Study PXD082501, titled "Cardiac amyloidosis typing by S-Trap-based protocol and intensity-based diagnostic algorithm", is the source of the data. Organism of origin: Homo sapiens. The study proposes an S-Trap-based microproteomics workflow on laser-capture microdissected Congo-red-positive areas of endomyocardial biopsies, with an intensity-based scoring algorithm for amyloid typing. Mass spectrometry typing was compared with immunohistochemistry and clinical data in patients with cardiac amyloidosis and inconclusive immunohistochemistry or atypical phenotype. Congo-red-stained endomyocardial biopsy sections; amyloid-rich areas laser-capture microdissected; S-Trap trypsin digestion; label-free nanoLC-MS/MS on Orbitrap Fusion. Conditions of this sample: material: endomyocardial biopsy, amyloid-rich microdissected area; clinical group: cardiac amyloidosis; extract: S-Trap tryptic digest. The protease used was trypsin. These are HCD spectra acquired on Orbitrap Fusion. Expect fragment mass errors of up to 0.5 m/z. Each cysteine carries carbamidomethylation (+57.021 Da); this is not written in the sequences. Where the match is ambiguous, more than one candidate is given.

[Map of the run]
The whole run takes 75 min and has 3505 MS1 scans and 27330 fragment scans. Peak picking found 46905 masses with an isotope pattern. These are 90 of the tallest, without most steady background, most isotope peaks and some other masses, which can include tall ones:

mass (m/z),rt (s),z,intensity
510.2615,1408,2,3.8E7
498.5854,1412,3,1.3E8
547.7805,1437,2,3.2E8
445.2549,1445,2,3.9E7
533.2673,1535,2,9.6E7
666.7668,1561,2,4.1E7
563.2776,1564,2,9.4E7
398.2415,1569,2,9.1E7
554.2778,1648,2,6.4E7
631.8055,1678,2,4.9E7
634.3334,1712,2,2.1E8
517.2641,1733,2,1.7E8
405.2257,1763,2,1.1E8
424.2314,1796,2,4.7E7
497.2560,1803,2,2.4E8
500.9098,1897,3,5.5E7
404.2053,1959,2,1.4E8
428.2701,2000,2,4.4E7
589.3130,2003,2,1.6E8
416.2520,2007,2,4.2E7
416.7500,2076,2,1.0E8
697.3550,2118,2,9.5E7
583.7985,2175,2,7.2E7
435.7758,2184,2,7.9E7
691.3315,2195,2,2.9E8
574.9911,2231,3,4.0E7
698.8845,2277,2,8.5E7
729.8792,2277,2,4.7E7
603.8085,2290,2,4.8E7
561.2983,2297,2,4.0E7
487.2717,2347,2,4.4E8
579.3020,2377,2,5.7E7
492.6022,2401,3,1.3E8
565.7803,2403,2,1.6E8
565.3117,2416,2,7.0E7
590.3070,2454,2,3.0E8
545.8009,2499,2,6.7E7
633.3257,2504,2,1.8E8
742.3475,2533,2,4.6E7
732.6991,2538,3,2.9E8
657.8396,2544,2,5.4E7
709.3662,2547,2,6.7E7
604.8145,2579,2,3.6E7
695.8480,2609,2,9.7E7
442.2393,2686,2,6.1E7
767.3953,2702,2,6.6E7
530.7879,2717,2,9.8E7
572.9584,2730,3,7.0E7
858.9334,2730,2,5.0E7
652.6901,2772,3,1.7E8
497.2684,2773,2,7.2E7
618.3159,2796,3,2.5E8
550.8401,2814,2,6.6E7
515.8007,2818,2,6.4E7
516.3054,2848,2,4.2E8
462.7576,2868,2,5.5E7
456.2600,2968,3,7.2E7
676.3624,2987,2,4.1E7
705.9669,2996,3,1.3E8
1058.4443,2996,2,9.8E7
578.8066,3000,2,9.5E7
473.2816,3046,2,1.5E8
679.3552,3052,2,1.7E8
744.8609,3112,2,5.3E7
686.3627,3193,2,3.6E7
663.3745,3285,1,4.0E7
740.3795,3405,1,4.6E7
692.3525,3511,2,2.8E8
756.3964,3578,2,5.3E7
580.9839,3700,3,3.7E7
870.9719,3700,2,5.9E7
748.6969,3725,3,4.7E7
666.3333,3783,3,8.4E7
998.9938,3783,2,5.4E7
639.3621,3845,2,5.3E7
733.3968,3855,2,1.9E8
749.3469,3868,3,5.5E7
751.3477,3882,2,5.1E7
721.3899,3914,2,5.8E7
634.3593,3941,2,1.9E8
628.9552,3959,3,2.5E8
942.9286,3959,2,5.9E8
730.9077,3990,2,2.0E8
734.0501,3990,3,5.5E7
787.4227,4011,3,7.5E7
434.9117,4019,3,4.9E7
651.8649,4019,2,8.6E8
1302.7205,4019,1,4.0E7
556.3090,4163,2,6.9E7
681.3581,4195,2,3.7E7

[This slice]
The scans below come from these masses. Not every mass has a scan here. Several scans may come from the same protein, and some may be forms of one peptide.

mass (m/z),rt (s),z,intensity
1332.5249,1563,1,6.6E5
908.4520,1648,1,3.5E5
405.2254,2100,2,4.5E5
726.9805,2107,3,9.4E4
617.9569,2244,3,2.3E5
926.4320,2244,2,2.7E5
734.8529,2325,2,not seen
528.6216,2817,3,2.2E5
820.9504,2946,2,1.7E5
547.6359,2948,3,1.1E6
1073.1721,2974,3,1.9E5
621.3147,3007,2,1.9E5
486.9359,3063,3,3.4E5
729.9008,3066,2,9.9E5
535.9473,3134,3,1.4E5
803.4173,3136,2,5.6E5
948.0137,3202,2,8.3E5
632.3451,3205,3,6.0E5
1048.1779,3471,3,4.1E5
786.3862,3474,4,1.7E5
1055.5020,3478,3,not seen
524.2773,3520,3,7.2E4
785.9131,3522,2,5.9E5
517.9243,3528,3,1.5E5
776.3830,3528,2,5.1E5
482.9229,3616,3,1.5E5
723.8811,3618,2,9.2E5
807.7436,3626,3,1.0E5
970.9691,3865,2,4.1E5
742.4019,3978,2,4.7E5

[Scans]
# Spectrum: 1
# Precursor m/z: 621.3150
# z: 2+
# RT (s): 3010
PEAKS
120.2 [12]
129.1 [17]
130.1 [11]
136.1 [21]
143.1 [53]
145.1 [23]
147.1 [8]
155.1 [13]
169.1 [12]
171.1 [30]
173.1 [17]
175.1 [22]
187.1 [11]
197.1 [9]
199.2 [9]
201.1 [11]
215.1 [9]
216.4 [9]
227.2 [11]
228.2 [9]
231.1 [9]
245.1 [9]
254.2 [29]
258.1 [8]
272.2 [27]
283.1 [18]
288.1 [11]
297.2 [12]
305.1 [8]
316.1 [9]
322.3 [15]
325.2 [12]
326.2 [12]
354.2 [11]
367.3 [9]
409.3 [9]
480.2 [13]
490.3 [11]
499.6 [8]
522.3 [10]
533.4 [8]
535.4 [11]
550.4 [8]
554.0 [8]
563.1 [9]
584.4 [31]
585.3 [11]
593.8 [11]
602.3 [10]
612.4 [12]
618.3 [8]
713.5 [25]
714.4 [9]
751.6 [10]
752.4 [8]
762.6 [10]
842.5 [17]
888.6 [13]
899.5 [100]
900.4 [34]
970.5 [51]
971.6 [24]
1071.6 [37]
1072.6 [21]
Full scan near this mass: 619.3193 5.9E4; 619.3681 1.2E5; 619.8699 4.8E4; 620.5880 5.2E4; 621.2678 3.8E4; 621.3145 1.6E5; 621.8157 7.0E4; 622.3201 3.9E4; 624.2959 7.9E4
Sequences that fit:
1. GLTAGEEYVFR (99%)
Protein: Titin (TTN, Q8WZ42)
Peak assignments: 899.5 (y7) | 143.1 (a2) | 970.5 (y8) | 1071.6 (y9) | 900.4 (y7 isotope) | 584.4 (y4) | 171.1 (b2) | 254.2 (b3-H2O) | 272.2 (b3) | 713.5 (y5) | 971.6 (y8 isotope) | 175.1 (y1) | 1072.6 (y9 isotope) | 136.1 (Y immonium) | 842.5 (y6) | 322.3 (y2) | 612.4 (precursor-H2O++) | 120.2 (F immonium) | 325.2 (b4-H2O) | 585.3 (y4 isotope) | 714.4 (y5 isotope)

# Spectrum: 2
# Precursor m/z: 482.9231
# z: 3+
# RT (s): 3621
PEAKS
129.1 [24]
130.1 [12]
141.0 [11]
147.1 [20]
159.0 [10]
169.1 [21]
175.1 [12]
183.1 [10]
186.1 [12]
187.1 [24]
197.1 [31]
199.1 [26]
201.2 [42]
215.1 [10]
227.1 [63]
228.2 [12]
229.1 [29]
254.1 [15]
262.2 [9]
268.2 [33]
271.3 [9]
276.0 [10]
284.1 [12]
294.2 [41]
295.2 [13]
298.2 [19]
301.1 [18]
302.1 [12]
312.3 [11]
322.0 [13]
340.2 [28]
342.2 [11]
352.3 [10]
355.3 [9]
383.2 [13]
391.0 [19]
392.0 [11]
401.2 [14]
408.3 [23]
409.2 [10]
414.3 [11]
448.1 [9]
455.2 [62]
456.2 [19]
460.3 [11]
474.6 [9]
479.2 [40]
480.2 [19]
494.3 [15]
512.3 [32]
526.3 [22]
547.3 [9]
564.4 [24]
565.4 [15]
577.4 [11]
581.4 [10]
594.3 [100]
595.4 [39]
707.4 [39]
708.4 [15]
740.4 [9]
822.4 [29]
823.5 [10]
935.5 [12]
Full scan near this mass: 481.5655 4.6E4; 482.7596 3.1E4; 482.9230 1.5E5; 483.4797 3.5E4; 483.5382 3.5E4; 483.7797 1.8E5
Sequences that fit:
1. LTAPELDIDANFK (99%)
Protein: Titin (TTN, Q8WZ42)
Peak assignments: 594.3 (y5) | 294.2 (y2) | 479.2 (y4) | 707.4 (y6) | 595.4 (y5 isotope) | 268.2 (b3-H2O) | 512.3 (b5) | 197.1 (b2-H2O) | 822.4 (y7) | 129.1 (y1-H2O) | 408.3 (y3) | 147.1 (y1) | 708.4 (y6 isotope) | 494.3 (b5-H2O) | 383.2 (b4) | 935.5 (y8) | 577.4 (b11++) | 823.5 (y7 isotope) | 215.1 (b2) | 581.4 (y10++) | 740.4 (b7)

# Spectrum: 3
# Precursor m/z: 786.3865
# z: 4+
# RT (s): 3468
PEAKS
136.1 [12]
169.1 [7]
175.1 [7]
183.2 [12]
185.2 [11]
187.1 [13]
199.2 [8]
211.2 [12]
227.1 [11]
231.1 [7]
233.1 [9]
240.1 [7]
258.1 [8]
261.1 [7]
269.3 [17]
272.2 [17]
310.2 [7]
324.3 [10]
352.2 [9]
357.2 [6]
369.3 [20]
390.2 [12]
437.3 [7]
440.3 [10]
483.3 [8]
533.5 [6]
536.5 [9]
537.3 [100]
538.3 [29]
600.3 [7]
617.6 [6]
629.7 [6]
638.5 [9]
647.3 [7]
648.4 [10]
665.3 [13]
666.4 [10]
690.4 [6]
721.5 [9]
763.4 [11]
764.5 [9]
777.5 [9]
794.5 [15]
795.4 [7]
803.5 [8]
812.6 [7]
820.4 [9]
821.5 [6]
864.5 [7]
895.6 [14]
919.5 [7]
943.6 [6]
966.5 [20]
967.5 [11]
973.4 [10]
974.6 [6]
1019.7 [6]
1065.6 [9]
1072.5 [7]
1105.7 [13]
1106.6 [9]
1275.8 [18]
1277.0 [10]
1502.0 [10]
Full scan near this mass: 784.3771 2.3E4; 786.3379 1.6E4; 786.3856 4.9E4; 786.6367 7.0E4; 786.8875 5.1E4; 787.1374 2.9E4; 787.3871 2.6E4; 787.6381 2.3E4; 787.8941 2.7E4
Sequences that fit:
1. VSAVNEYGVGEPYEM[+15.9949]PEPIVATEQPAPPR (99%)
Protein: Titin (TTN, Q8WZ42)
Peak assignments: 537.3 (y5) | 538.3 (y5 isotope) | 966.5 (y9) | 369.3 (y3) | 1275.8 (y12) | 269.3 (y5++) | 272.2 (y2) | 794.5 (y7) | 895.6 (y8) | 665.3 (y6) | 187.1 (b2) | 1105.7 (b11) | 136.1 (Y immonium) | 967.5 (y9 isotope) | 763.4 (b7) | 185.2 (y3++) | 440.3 (y4) | 1502.0 (y14) | 648.4 (y6-NH3) | 1277.0 (y12 isotope) | 1065.6 (y10) | 638.5 (y12++) | 1106.6 (b11 isotope) | 777.5 (y7-NH3) | 352.2 (y3-NH3) | 820.4 (b8) | 258.1 (b3) | 803.5 (b8-NH3) | 919.5 (b9) | 600.3 (b6) | 240.1 (b3-H2O) | 175.1 (y1) | 795.4 (y7 isotope) | 647.3 (y6-H2O) | 169.1 (b2-H2O) | 812.6 (b15-H2O++) | 533.5 (y10++) | 357.2 (b4) | 1019.7 (y18++)

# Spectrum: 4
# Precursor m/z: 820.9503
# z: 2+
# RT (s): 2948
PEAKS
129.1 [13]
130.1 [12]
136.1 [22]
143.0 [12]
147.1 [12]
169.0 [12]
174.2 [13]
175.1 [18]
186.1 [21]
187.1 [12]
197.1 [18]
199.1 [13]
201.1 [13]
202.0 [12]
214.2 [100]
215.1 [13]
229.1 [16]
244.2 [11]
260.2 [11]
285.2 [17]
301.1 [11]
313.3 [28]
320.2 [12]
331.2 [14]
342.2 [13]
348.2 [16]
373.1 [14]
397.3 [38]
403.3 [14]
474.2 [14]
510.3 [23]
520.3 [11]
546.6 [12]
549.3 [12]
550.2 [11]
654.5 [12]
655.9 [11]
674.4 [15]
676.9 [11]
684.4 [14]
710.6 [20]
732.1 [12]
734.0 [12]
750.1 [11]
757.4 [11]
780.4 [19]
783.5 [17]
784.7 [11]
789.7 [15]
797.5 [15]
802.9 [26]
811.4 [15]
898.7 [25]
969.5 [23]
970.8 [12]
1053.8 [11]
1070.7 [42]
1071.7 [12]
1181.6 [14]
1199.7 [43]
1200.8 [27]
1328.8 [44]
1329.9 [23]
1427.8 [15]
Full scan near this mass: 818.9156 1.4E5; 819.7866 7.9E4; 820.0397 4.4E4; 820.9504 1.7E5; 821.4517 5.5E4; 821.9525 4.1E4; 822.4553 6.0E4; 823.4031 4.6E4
Sequences that fit:
1. VNVEETATSTVLHIK (99%)
Protein: Titin (TTN, Q8WZ42)
Peak assignments: 214.2 (b2) | 1328.8 (y12) | 1199.7 (y11) | 1070.7 (y10) | 397.3 (y3) | 313.3 (b3) | 1200.8 (y11 isotope) | 898.7 (y8) | 969.5 (y9) | 510.3 (y4) | 1329.9 (y12 isotope) | 186.1 (a2) | 710.6 (y6) | 197.1 (b2-NH3) | 285.2 (a3) | 1427.8 (y13) | 797.5 (y7) | 129.1 (y1-H2O) | 1071.7 (y10 isotope) | 147.1 (y1) | 260.2 (y2)

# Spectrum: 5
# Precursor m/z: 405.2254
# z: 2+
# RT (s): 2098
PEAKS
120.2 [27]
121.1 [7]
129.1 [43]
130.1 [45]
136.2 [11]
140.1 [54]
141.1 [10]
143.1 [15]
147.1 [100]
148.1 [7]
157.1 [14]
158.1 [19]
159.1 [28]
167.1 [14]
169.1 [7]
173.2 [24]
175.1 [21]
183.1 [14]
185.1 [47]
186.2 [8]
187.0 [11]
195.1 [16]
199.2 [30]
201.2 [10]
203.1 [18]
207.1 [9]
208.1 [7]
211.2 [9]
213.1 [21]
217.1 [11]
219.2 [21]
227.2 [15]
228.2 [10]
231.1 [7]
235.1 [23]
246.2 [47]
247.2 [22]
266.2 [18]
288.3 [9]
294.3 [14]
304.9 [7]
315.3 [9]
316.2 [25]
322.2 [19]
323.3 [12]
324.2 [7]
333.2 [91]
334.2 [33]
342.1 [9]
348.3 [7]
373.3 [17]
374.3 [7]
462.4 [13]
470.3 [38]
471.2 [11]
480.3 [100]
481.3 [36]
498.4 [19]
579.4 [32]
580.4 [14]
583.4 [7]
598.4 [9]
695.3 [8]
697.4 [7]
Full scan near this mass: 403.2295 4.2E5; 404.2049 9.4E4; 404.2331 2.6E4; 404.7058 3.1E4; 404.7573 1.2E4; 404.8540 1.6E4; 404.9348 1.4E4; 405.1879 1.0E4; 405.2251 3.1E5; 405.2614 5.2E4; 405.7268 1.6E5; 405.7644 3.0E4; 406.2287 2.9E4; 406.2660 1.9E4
Sequences that fit:
1. ETVFSVK (99%)
Protein: Titin (TTN, Q8WZ42)
Peak assignments: 480.3 (y4) | 147.1 (y1) | 333.2 (y3) | 246.2 (y2) | 130.1 (y1-NH3) | 129.1 (y1-H2O) | 481.3 (y4 isotope) | 579.4 (y5) | 120.2 (F immonium) | 316.2 (y3-NH3) | 213.1 (b2-H2O) | 203.1 (a2) | 580.4 (y5 isotope) | 231.1 (b2)

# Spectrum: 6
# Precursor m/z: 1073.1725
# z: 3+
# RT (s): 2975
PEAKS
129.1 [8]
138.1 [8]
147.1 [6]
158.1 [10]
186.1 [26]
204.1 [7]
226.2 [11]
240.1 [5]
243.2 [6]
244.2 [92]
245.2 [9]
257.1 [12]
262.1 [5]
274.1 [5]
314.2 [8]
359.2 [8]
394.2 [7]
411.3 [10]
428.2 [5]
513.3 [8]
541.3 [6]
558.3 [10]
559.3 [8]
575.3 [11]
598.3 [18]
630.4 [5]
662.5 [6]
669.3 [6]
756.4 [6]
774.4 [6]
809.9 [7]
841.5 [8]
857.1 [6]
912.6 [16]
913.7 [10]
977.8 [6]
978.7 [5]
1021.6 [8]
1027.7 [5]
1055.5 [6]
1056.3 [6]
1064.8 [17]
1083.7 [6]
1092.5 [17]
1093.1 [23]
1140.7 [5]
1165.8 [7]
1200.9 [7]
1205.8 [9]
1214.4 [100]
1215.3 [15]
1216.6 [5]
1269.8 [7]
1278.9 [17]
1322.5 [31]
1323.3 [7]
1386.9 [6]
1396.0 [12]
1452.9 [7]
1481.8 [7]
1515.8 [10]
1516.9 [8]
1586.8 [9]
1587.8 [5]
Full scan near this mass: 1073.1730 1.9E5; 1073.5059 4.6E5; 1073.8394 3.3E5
Sequences that fit:
1. NAAGNFSEPSDSSGAITARDEIDAPNASLDPK (99%)
Protein: Titin (TTN, Q8WZ42)
Peak assignments: 1214.4 (y24++) | 244.2 (y2) | 1322.5 (y26++) | 186.1 (b2) | 1278.9 (y25++) | 1064.8 (y21++) | 912.6 (y9) | 257.1 (b3) | 1396.0 (y27++) | 226.2 (y2-H2O) | 575.3 (b6) | 158.1 (a2) | 558.3 (b6-NH3) | 411.3 (b5-NH3) | 359.2 (y3) | 559.3 (y5) | 841.5 (y8) | 314.2 (b4) | 1452.9 (y28++) | 1165.8 (y23++) | 774.4 (b8-NH3) | 1055.5 (y21-H2O++) | 147.1 (y1) | 857.1 (y16++) | 541.3 (y5-H2O) | 1386.9 (y27-H2O++) | 662.5 (b7) | 428.2 (b5) | 1027.7 (y10) | 1140.7 (y11) | 630.4 (y6) | 240.1 (b3-NH3)

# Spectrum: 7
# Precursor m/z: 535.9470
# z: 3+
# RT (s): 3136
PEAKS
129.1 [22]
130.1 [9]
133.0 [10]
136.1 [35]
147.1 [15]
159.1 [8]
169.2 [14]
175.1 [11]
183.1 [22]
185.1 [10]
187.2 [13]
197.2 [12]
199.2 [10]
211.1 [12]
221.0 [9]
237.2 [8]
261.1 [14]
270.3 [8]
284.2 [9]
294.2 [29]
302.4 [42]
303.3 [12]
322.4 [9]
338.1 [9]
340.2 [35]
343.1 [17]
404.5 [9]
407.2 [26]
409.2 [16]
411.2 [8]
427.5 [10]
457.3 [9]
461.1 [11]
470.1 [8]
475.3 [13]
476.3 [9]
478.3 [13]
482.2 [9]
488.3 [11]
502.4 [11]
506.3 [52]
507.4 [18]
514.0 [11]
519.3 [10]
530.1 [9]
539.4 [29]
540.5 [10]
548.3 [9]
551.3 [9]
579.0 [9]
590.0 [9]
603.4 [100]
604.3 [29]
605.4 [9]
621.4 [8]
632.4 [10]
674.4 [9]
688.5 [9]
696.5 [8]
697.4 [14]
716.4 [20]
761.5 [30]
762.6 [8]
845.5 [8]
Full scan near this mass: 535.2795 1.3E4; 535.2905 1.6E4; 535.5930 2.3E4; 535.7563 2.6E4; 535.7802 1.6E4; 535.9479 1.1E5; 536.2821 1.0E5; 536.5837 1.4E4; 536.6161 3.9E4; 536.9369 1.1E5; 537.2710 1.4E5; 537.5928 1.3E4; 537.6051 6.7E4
Sequences that fit:
1. YGVGEPLESAPVLM[+15.9949]K (99%)
Protein: Titin (TTN, Q8WZ42)
Peak assignments: 603.4 (y5) | 506.3 (b5 or y4) | 302.4 (y5++ or b6++) | 136.1 (Y immonium) | 761.5 (y7) | 604.3 (y5 isotope) | 294.2 (y2) | 407.2 (y3) | 129.1 (y1-H2O) | 716.4 (b7) | 147.1 (y1) | 478.3 (a5) | 502.4 (b10++ or y9++) | 488.3 (b5-H2O or y4-H2O) | 674.4 (y6) | 221.0 (b2) | 845.5 (b8) | 762.6 (y7 isotope)

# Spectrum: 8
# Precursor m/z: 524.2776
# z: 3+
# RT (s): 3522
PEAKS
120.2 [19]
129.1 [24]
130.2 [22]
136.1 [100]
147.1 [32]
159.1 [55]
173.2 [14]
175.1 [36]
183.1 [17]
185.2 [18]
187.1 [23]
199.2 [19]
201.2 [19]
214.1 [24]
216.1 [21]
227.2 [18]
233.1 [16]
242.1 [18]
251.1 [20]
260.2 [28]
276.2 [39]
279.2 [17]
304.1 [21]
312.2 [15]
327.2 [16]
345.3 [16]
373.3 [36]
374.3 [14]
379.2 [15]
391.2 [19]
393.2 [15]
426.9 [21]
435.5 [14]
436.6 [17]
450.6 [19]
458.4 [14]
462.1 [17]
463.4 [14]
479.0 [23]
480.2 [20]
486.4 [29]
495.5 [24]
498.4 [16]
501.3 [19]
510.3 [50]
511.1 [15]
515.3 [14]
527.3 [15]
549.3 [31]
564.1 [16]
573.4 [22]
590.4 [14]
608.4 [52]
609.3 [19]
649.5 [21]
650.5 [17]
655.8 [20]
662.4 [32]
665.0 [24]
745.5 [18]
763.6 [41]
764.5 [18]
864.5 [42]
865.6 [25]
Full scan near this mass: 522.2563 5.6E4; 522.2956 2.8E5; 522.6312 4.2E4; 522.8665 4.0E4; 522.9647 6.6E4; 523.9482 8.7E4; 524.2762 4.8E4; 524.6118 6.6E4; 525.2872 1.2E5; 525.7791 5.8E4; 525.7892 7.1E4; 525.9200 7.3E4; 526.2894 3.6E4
Sequences that fit:
1. YDGGSQVTNYILLK (99%)
Protein: Titin (TTN, Q8WZ42)
Peak assignments: 136.1 (Y immonium) | 608.4 (b6) | 864.5 (y7) | 763.6 (y6) | 373.3 (y3) | 147.1 (y1) | 486.4 (y4) | 260.2 (y2) | 865.6 (y7 isotope) | 129.1 (y1-H2O) | 187.1 (y3++) | 649.5 (y5) | 480.2 (b5) | 251.1 (a2) | 609.3 (b6 isotope) | 745.5 (y6-H2O) | 764.5 (y6 isotope) | 279.2 (b2) | 393.2 (b4)

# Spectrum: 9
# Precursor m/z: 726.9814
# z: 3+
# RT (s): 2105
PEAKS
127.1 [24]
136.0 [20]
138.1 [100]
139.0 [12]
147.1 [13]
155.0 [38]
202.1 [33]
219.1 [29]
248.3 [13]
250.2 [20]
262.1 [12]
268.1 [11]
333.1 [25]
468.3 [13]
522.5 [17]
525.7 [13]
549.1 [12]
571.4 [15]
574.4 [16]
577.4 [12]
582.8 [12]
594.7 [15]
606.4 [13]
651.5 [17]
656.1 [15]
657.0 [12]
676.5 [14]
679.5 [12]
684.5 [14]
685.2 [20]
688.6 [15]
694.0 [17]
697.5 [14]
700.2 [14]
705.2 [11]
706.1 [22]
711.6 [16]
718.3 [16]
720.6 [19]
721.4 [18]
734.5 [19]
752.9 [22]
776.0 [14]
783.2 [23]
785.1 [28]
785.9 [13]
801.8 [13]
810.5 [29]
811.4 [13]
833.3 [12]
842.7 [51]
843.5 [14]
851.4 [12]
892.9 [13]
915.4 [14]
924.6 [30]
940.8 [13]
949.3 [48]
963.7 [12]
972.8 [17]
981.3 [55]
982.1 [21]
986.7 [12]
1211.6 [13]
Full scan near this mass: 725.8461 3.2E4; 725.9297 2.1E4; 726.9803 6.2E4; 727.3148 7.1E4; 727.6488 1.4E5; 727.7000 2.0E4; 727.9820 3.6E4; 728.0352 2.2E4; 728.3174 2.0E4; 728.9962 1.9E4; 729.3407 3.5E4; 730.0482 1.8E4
Sequences that fit:
1. AM[+15.9949]NYDEEVDETREVSM[+15.9949]TK (99%)
Protein: Titin (TTN, Q8WZ42)
Peak assignments: 981.3 (y16++) | 842.7 (y14++) | 219.1 (b2) | 785.1 (y13++) | 333.1 (b3) | 136.0 (Y immonium) | 720.6 (y12++) | 656.1 (y11++) | 892.9 (b15++) | 1211.6 (y10) | 606.4 (y10++) | 248.3 (y2) | 147.1 (y1) | 851.4 (b7-H2O) | 549.1 (y9++)

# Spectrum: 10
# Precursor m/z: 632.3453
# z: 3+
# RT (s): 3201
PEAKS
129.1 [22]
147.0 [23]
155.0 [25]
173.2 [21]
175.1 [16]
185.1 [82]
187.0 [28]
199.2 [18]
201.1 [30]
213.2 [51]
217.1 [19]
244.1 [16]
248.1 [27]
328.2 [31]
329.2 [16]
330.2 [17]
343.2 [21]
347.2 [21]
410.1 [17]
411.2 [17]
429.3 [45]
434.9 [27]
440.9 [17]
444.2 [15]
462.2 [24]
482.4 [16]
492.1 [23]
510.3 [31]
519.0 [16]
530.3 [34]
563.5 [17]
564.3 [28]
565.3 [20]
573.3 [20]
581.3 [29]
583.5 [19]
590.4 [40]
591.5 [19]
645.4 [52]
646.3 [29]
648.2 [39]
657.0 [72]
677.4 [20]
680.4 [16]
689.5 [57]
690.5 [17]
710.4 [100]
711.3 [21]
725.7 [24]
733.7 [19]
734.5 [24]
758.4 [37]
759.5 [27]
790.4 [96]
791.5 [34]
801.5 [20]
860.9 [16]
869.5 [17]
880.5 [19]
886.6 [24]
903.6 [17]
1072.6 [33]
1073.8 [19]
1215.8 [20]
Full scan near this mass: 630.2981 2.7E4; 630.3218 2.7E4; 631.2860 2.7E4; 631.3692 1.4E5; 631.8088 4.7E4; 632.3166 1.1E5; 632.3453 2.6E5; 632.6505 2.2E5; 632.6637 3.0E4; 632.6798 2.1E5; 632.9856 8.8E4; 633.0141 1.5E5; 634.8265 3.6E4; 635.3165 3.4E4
Sequences that fit:
1. VLDTPGPPTNITVQDVTK (99%)
Protein: Titin (TTN, Q8WZ42)
Peak assignments: 790.4 (y7) | 185.1 (a2) | 657.0 (y12++) | 689.5 (y6) | 213.2 (b2) | 429.3 (b4) | 590.4 (y5) | 791.5 (y7 isotope) | 328.2 (b3) | 248.1 (y2) | 462.2 (y4) | 147.0 (y1) | 129.1 (y1-H2O) | 347.2 (y3) | 1215.8 (y11) | 573.3 (y5-NH3) | 591.5 (y5 isotope) | 583.5 (b6) | 411.2 (b4-H2O) | 330.2 (y3-NH3) | 903.6 (y8) | 690.5 (y6 isotope) | 680.4 (b7) | 444.2 (y4-H2O)

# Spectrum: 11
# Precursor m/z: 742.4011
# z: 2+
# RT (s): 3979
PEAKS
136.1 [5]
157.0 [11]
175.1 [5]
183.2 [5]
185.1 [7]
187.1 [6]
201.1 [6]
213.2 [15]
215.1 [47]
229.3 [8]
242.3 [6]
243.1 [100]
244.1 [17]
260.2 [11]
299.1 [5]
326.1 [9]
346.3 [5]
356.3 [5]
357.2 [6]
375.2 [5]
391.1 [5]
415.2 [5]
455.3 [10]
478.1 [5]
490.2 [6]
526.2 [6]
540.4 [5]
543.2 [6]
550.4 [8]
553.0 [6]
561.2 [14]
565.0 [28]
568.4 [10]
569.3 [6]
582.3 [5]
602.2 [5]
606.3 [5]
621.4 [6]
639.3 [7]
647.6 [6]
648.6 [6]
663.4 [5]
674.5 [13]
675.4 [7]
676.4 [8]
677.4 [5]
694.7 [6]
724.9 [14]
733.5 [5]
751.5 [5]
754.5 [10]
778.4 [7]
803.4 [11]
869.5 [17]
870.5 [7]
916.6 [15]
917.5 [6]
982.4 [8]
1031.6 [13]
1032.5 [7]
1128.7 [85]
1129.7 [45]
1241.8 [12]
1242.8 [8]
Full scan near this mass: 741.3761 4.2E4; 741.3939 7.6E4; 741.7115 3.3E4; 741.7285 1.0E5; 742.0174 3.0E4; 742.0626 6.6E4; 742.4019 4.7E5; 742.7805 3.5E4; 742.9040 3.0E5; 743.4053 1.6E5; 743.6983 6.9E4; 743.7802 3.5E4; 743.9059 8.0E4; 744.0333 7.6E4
Sequences that fit:
1. IEIPDLELADDLK (99%)
Protein: Titin (TTN, Q8WZ42)
Peak assignments: 243.1 (b2) | 1128.7 (y10) | 215.1 (a2) | 1129.7 (y10 isotope) | 565.0 (y10++) | 916.6 (y8) | 561.2 (y5) | 1031.6 (y9) | 674.5 (y6) | 1241.8 (y11) | 803.4 (y7) | 260.2 (y2) | 568.4 (b5) | 1242.8 (y11 isotope) | 550.4 (b5-H2O) | 675.4 (y6 isotope) | 1032.5 (y9 isotope) | 490.2 (y4) | 357.2 (y3-H2O) | 917.5 (y8 isotope) | 242.3 (y2-H2O) | 621.4 (y11++) | 663.4 (b6-H2O) | 540.4 (a5) | 733.5 (precursor-H2O++) | 375.2 (y3) | 356.3 (b3)

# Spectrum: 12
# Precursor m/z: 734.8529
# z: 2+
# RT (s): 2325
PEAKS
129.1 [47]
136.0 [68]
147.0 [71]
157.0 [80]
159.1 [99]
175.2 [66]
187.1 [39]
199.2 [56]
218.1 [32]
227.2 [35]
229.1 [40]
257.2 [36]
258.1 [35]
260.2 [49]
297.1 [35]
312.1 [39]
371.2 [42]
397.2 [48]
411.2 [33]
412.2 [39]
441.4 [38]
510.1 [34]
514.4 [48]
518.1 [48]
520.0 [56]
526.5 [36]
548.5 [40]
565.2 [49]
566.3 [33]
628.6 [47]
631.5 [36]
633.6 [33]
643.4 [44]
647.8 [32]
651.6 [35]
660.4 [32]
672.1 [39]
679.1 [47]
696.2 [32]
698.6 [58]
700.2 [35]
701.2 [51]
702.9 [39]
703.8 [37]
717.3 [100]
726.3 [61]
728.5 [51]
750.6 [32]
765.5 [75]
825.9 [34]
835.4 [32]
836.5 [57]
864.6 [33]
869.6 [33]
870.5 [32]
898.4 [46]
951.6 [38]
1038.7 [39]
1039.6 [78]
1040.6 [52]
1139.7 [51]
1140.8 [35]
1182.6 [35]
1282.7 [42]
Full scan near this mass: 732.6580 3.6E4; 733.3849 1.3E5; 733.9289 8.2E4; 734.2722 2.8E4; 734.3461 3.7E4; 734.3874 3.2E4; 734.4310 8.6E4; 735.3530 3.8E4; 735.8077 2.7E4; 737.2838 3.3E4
Sequences that fit:
1. SVTDDDATVYQVR (99%)
Protein: Titin (TTN, Q8WZ42)
Peak assignments: 159.1 (a2) | 765.5 (y6) | 136.0 (Y immonium) | 175.2 (y1) | 836.5 (y7) | 260.2 (a3) | 518.1 (b5) | 1282.7 (y11) | 187.1 (b2) | 951.6 (y8)

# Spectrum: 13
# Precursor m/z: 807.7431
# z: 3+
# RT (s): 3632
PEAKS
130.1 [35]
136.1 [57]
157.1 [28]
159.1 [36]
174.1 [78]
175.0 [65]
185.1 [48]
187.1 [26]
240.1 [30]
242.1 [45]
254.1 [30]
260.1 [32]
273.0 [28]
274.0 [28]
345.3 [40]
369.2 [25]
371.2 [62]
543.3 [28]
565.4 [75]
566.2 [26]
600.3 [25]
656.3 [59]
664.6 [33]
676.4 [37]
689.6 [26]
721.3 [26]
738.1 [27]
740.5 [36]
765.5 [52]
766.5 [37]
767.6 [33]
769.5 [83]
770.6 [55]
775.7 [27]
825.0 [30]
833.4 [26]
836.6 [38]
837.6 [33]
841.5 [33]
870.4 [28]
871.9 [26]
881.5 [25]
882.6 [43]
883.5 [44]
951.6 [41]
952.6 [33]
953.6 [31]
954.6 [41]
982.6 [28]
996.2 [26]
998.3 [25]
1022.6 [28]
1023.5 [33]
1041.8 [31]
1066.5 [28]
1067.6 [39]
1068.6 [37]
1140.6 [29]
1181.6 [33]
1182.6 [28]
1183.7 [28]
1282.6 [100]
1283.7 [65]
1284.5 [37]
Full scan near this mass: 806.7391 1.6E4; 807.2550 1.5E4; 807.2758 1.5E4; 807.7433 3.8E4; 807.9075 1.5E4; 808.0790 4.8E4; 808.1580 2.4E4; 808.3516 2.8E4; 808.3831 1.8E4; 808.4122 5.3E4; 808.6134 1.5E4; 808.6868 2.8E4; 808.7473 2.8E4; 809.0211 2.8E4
Compared with scan 12, this peptide measures about 952.52 Da heavier. Shared peaks include that scan's y6, y7, y8 and y11.
Sequences that fit:
1. GGYHQLIIASVTDDDATVYQVR (99%)
Protein: Titin (TTN, Q8WZ42)
Peak assignments: 1282.6 (y11) | 769.5 (b7) | 565.4 (y4) | 1283.7 (y11 isotope) | 656.3 (b6) | 136.1 (Y immonium) | 765.5 (y6) | 883.5 (y16++) | 882.6 (b8) | 951.6 (y8) | 836.6 (y7) | 1181.6 (y10) | 664.6 (y5) | 1066.5 (y9) | 543.3 (b5) | 1022.6 (b10-H2O) | 157.1 (y1-H2O) | 870.4 (b17-H2O++) | 566.2 (y4 isotope)

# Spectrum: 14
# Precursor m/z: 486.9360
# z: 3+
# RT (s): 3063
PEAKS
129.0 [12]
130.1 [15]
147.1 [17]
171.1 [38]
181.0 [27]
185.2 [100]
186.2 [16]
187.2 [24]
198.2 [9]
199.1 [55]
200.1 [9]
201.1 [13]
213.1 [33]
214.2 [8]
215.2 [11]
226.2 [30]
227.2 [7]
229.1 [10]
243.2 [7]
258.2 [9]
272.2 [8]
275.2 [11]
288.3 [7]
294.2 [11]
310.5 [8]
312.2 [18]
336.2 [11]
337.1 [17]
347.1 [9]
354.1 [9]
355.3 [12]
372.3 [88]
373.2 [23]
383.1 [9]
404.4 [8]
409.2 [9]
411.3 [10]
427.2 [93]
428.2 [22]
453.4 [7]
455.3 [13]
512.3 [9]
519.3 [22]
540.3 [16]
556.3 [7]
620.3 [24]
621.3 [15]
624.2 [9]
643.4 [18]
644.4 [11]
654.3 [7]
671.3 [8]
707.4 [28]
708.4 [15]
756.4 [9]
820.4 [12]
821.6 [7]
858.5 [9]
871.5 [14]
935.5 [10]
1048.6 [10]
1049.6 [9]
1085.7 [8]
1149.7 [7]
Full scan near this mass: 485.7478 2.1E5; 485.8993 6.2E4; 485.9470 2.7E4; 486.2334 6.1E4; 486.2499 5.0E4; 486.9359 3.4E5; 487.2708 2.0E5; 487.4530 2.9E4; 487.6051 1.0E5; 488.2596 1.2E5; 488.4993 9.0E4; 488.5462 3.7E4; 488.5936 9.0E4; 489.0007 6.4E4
Sequences that fit:
1. VLPTIDLSTM[+15.9949]PQK (99%)
Protein: Titin (TTN, Q8WZ42)
Peak assignments: 185.2 (a2) | 372.3 (y3) | 213.1 (b2) | 707.4 (y6) | 620.3 (y5) | 373.2 (y3 isotope) | 519.3 (y4) | 147.1 (y1) | 130.1 (y1-NH3) | 708.4 (y6 isotope) | 820.4 (y7) | 275.2 (y2) | 935.5 (y8) | 1048.6 (y9) | 411.3 (b4) | 354.1 (y6++ or y3-H2O) | 258.2 (y2-NH3) | 671.3 (y12-H2O++) | 1149.7 (y10)

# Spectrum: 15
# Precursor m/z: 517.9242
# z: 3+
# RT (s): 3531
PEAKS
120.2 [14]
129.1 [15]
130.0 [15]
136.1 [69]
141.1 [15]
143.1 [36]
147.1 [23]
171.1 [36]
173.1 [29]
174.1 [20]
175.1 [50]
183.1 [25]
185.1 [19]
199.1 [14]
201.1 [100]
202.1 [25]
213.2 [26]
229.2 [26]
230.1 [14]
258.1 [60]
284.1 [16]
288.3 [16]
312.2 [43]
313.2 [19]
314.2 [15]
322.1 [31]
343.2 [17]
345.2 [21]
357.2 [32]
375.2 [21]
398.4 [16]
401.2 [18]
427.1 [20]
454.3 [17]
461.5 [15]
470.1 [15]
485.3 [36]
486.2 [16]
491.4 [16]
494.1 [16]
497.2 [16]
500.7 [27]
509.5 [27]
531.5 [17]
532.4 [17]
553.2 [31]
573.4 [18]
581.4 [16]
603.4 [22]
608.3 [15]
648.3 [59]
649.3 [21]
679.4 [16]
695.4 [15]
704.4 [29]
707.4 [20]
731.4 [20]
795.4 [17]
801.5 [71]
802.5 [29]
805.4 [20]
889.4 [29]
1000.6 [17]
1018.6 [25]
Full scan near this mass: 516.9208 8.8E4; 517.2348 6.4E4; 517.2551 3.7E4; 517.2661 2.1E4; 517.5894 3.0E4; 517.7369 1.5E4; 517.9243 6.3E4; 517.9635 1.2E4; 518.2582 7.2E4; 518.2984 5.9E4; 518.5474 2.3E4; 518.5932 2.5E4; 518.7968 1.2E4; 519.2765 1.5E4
Sequences that fit:
1. ISGLVEGTM[+15.9949]YYFR (99%)
Protein: Titin (TTN, Q8WZ42)
Peak assignments: 201.1 (b2) | 136.1 (Y immonium) | 258.1 (b3) | 648.3 (y4) | 175.1 (y1) | 485.3 (y3) | 322.1 (y2) | 173.1 (a2) | 183.1 (b2-H2O) | 649.3 (y4 isotope) | 795.4 (y5) | 581.4 (b6-H2O) | 120.2 (F immonium)

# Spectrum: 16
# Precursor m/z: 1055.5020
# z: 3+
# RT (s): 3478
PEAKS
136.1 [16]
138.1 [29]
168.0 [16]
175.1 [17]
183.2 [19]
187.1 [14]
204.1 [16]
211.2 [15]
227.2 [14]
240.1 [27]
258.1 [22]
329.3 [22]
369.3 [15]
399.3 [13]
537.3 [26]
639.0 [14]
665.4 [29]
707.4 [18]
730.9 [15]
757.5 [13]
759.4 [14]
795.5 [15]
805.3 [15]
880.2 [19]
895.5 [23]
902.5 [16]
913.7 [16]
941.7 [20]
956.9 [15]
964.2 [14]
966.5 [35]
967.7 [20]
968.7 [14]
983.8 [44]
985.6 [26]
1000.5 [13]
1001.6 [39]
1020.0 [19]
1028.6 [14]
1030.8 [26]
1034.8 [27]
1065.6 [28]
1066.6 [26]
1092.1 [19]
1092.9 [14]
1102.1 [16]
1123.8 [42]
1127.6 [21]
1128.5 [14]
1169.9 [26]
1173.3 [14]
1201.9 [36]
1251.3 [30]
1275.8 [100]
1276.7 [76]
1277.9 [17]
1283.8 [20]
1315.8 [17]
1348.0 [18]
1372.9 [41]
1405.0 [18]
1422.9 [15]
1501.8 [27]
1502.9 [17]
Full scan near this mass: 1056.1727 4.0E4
Sequences that fit:
1. VSAVNEYGVGEPYEM[+15.9949]PEPIVATEQPAPPR with a sodium ion in place of a proton (+21.982 Da); the site is not settled (45%)
2. VSAVNEYGVGEPYEMP[+15.9949]EPIVATEQPAPPR with a sodium ion in place of a proton (+21.982 Da); the site is not settled (25%)
3. VSAVNEYGVGEP[+15.9949]YEMPEPIVATEQPAPPR + a sodium ion in place of a proton (+21.982 Da) (site open) (20%)
The fragments leave the site open.
Protein: Titin (TTN, Q8WZ42)
Peak assignments (best match): 1275.8 (y12) | 1276.7 (y12 isotope) | 1123.8 (y20++) | 1201.9 (y22++) | 966.5 (y9) | 665.4 (y6) | 1065.6 (y10) | 1501.8 (y14) | 240.1 (b3-H2O) | 537.3 (y5) | 895.5 (y8) | 329.3 (a4) | 258.1 (b3) | 1127.6 (b11) | 967.7 (y9 isotope) | 1020.0 (y18++) | 1405.0 (y25++) | 1348.0 (y24++) | 1502.9 (y14 isotope) | 175.1 (y1) | 902.5 (b9-NH3) | 136.1 (Y immonium) | 369.3 (y3) | 1128.5 (b11 isotope) | 1173.3 (y21++) | 187.1 (b2)

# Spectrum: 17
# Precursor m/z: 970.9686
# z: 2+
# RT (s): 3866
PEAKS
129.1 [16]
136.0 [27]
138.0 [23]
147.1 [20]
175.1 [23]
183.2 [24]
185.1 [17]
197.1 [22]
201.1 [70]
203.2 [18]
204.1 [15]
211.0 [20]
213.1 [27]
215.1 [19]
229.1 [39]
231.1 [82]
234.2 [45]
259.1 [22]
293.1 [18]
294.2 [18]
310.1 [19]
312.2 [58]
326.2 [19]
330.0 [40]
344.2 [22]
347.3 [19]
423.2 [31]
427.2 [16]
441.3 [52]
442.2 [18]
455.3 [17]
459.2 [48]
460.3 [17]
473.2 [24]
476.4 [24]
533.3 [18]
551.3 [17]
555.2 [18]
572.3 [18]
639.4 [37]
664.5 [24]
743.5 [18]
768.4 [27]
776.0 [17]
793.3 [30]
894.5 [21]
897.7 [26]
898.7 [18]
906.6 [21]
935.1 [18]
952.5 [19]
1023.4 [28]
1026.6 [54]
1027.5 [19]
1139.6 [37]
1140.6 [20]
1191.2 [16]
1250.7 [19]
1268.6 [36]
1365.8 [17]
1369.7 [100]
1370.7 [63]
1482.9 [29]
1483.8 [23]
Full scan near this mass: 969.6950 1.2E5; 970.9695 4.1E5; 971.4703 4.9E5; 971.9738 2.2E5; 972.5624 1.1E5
Sequences that fit:
1. EVTEITEIEEEYEISK (99%)
Protein: Titin (TTN, Q8WZ42)
Peak assignments: 1369.7 (y11) | 201.1 (a2) | 1370.7 (y11 isotope) | 312.2 (b3-H2O) | 1026.6 (y8) | 441.3 (b4-H2O) | 459.2 (b4) | 234.2 (y2) | 229.1 (b2) | 1139.6 (y9) | 639.4 (y5) | 1268.6 (y10) | 1482.9 (y12) | 136.0 (Y immonium) | 768.4 (y6) | 476.4 (y4) | 1483.8 (y12 isotope) | 906.6 (y15++) | 1140.6 (y9 isotope) | 147.1 (y1) | 1027.5 (y8 isotope) | 347.3 (y3) | 442.2 (b4-H2O isotope) | 572.3 (b5) | 460.3 (b4 isotope) | 129.1 (y1-H2O)

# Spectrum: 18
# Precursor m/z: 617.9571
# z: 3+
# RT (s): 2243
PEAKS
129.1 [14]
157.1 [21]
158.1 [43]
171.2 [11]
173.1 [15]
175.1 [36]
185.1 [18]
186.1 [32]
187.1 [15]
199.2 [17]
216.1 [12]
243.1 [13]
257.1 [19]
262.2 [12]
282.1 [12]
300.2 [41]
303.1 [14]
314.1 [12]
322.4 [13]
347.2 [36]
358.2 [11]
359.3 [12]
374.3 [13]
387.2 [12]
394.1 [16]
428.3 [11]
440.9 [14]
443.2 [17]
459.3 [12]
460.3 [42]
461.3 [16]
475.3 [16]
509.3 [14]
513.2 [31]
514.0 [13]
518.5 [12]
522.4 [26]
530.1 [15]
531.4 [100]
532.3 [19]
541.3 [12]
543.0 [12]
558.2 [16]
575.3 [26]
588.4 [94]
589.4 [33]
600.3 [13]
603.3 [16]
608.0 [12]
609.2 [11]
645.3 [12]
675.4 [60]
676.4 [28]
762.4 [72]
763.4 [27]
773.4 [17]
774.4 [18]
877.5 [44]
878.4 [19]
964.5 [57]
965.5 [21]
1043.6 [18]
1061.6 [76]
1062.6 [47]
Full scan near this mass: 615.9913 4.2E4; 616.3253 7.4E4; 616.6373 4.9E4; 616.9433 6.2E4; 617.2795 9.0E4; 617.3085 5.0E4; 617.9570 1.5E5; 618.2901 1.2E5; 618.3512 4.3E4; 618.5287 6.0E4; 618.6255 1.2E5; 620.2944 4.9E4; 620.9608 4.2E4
Against scan 6, this peptide measures about 1365.65 Da lighter. Recurring here: scan 6's b2, b3, b4, b5 and b6.
Sequences that fit:
1. NAAGNFSEPSDSSGAITAR (99%)
Protein: Titin (TTN, Q8WZ42)
Peak assignments: 531.4 (y5) | 588.4 (y6) | 1061.6 (y11) | 762.4 (y8) | 675.4 (y7) | 964.5 (y10) | 1062.6 (y11 isotope) | 877.5 (y9) | 158.1 (a2) | 460.3 (y4) | 175.1 (y1) | 347.2 (y3) | 186.1 (b2) | 676.4 (y7 isotope) | 575.3 (b6) | 157.1 (y1-H2O) | 965.5 (y10 isotope) | 257.1 (b3) | 878.4 (y9 isotope) | 532.3 (y5 isotope) | 774.4 (b8-NH3) | 773.4 (b8-H2O) | 461.3 (y4 isotope) | 645.3 (b7-NH3) | 314.1 (b4) | 428.3 (b5)

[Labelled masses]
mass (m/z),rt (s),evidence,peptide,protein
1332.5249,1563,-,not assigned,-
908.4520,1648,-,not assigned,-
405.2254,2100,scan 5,ETVFSVK,TTN
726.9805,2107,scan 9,AM[+15.9949]NYDEEVDETREVSM[+15.9949]TK,TTN
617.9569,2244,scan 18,NAAGNFSEPSDSSGAITAR,TTN
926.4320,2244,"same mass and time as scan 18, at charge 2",NAAGNFSEPSDSSGAITAR,TTN
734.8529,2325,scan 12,SVTDDDATVYQVR,TTN
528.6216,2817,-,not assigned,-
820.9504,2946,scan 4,VNVEETATSTVLHIK,TTN
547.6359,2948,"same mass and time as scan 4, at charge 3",VNVEETATSTVLHIK,TTN
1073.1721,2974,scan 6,NAAGNFSEPSDSSGAITARDEIDAPNASLDPK,TTN
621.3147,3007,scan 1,GLTAGEEYVFR,TTN
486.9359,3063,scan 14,VLPTIDLSTM[+15.9949]PQK,TTN
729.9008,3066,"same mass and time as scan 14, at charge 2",VLPTIDLSTM[+15.9949]PQK,TTN
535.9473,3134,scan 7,YGVGEPLESAPVLM[+15.9949]K,TTN
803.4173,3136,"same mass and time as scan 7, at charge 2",YGVGEPLESAPVLM[+15.9949]K,TTN
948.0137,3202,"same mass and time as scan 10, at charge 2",VLDTPGPPTNITVQDVTK,TTN
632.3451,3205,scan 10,VLDTPGPPTNITVQDVTK,TTN
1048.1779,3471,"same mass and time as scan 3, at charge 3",VSAVNEYGVGEPYEM[+15.9949]PEPIVATEQPAPPR,TTN
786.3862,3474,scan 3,VSAVNEYGVGEPYEM[+15.9949]PEPIVATEQPAPPR,TTN
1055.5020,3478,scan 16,VSAVNEYGVGEPYEM[+15.9949]PEPIVATEQPAPPR + a sodium ion in place of a proton (+21.982 Da) (site open) (site uncertain),TTN
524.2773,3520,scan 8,YDGGSQVTNYILLK,TTN
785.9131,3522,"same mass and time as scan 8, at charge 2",YDGGSQVTNYILLK,TTN
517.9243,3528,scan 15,ISGLVEGTM[+15.9949]YYFR,TTN
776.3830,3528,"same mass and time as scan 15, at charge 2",ISGLVEGTM[+15.9949]YYFR,TTN
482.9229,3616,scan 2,LTAPELDIDANFK,TTN
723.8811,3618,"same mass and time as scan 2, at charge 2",LTAPELDIDANFK,TTN
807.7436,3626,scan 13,GGYHQLIIASVTDDDATVYQVR,TTN
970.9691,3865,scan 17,EVTEITEIEEEYEISK,TTN
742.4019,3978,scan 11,IEIPDLELADDLK,TTN

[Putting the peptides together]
- Scans 1, 2, 3, 4, 5, 6, 7, 8, 9, 10, 11, 12, 13, 14, 15, 16, 17 and 18: 17 peptides of Titin (TTN, Q8WZ42). These scans cover residues 24726-24740, 25285-25299, 25608-25639, 26284-26294, 27201-27218, 27523-27536, 29279-29291, 29449-29477, 30368-30380, 30525-30537, 30661-30673, 31808-31814, 31909-31930, 32148-32165 and 33167-33182 of its 34350 residues.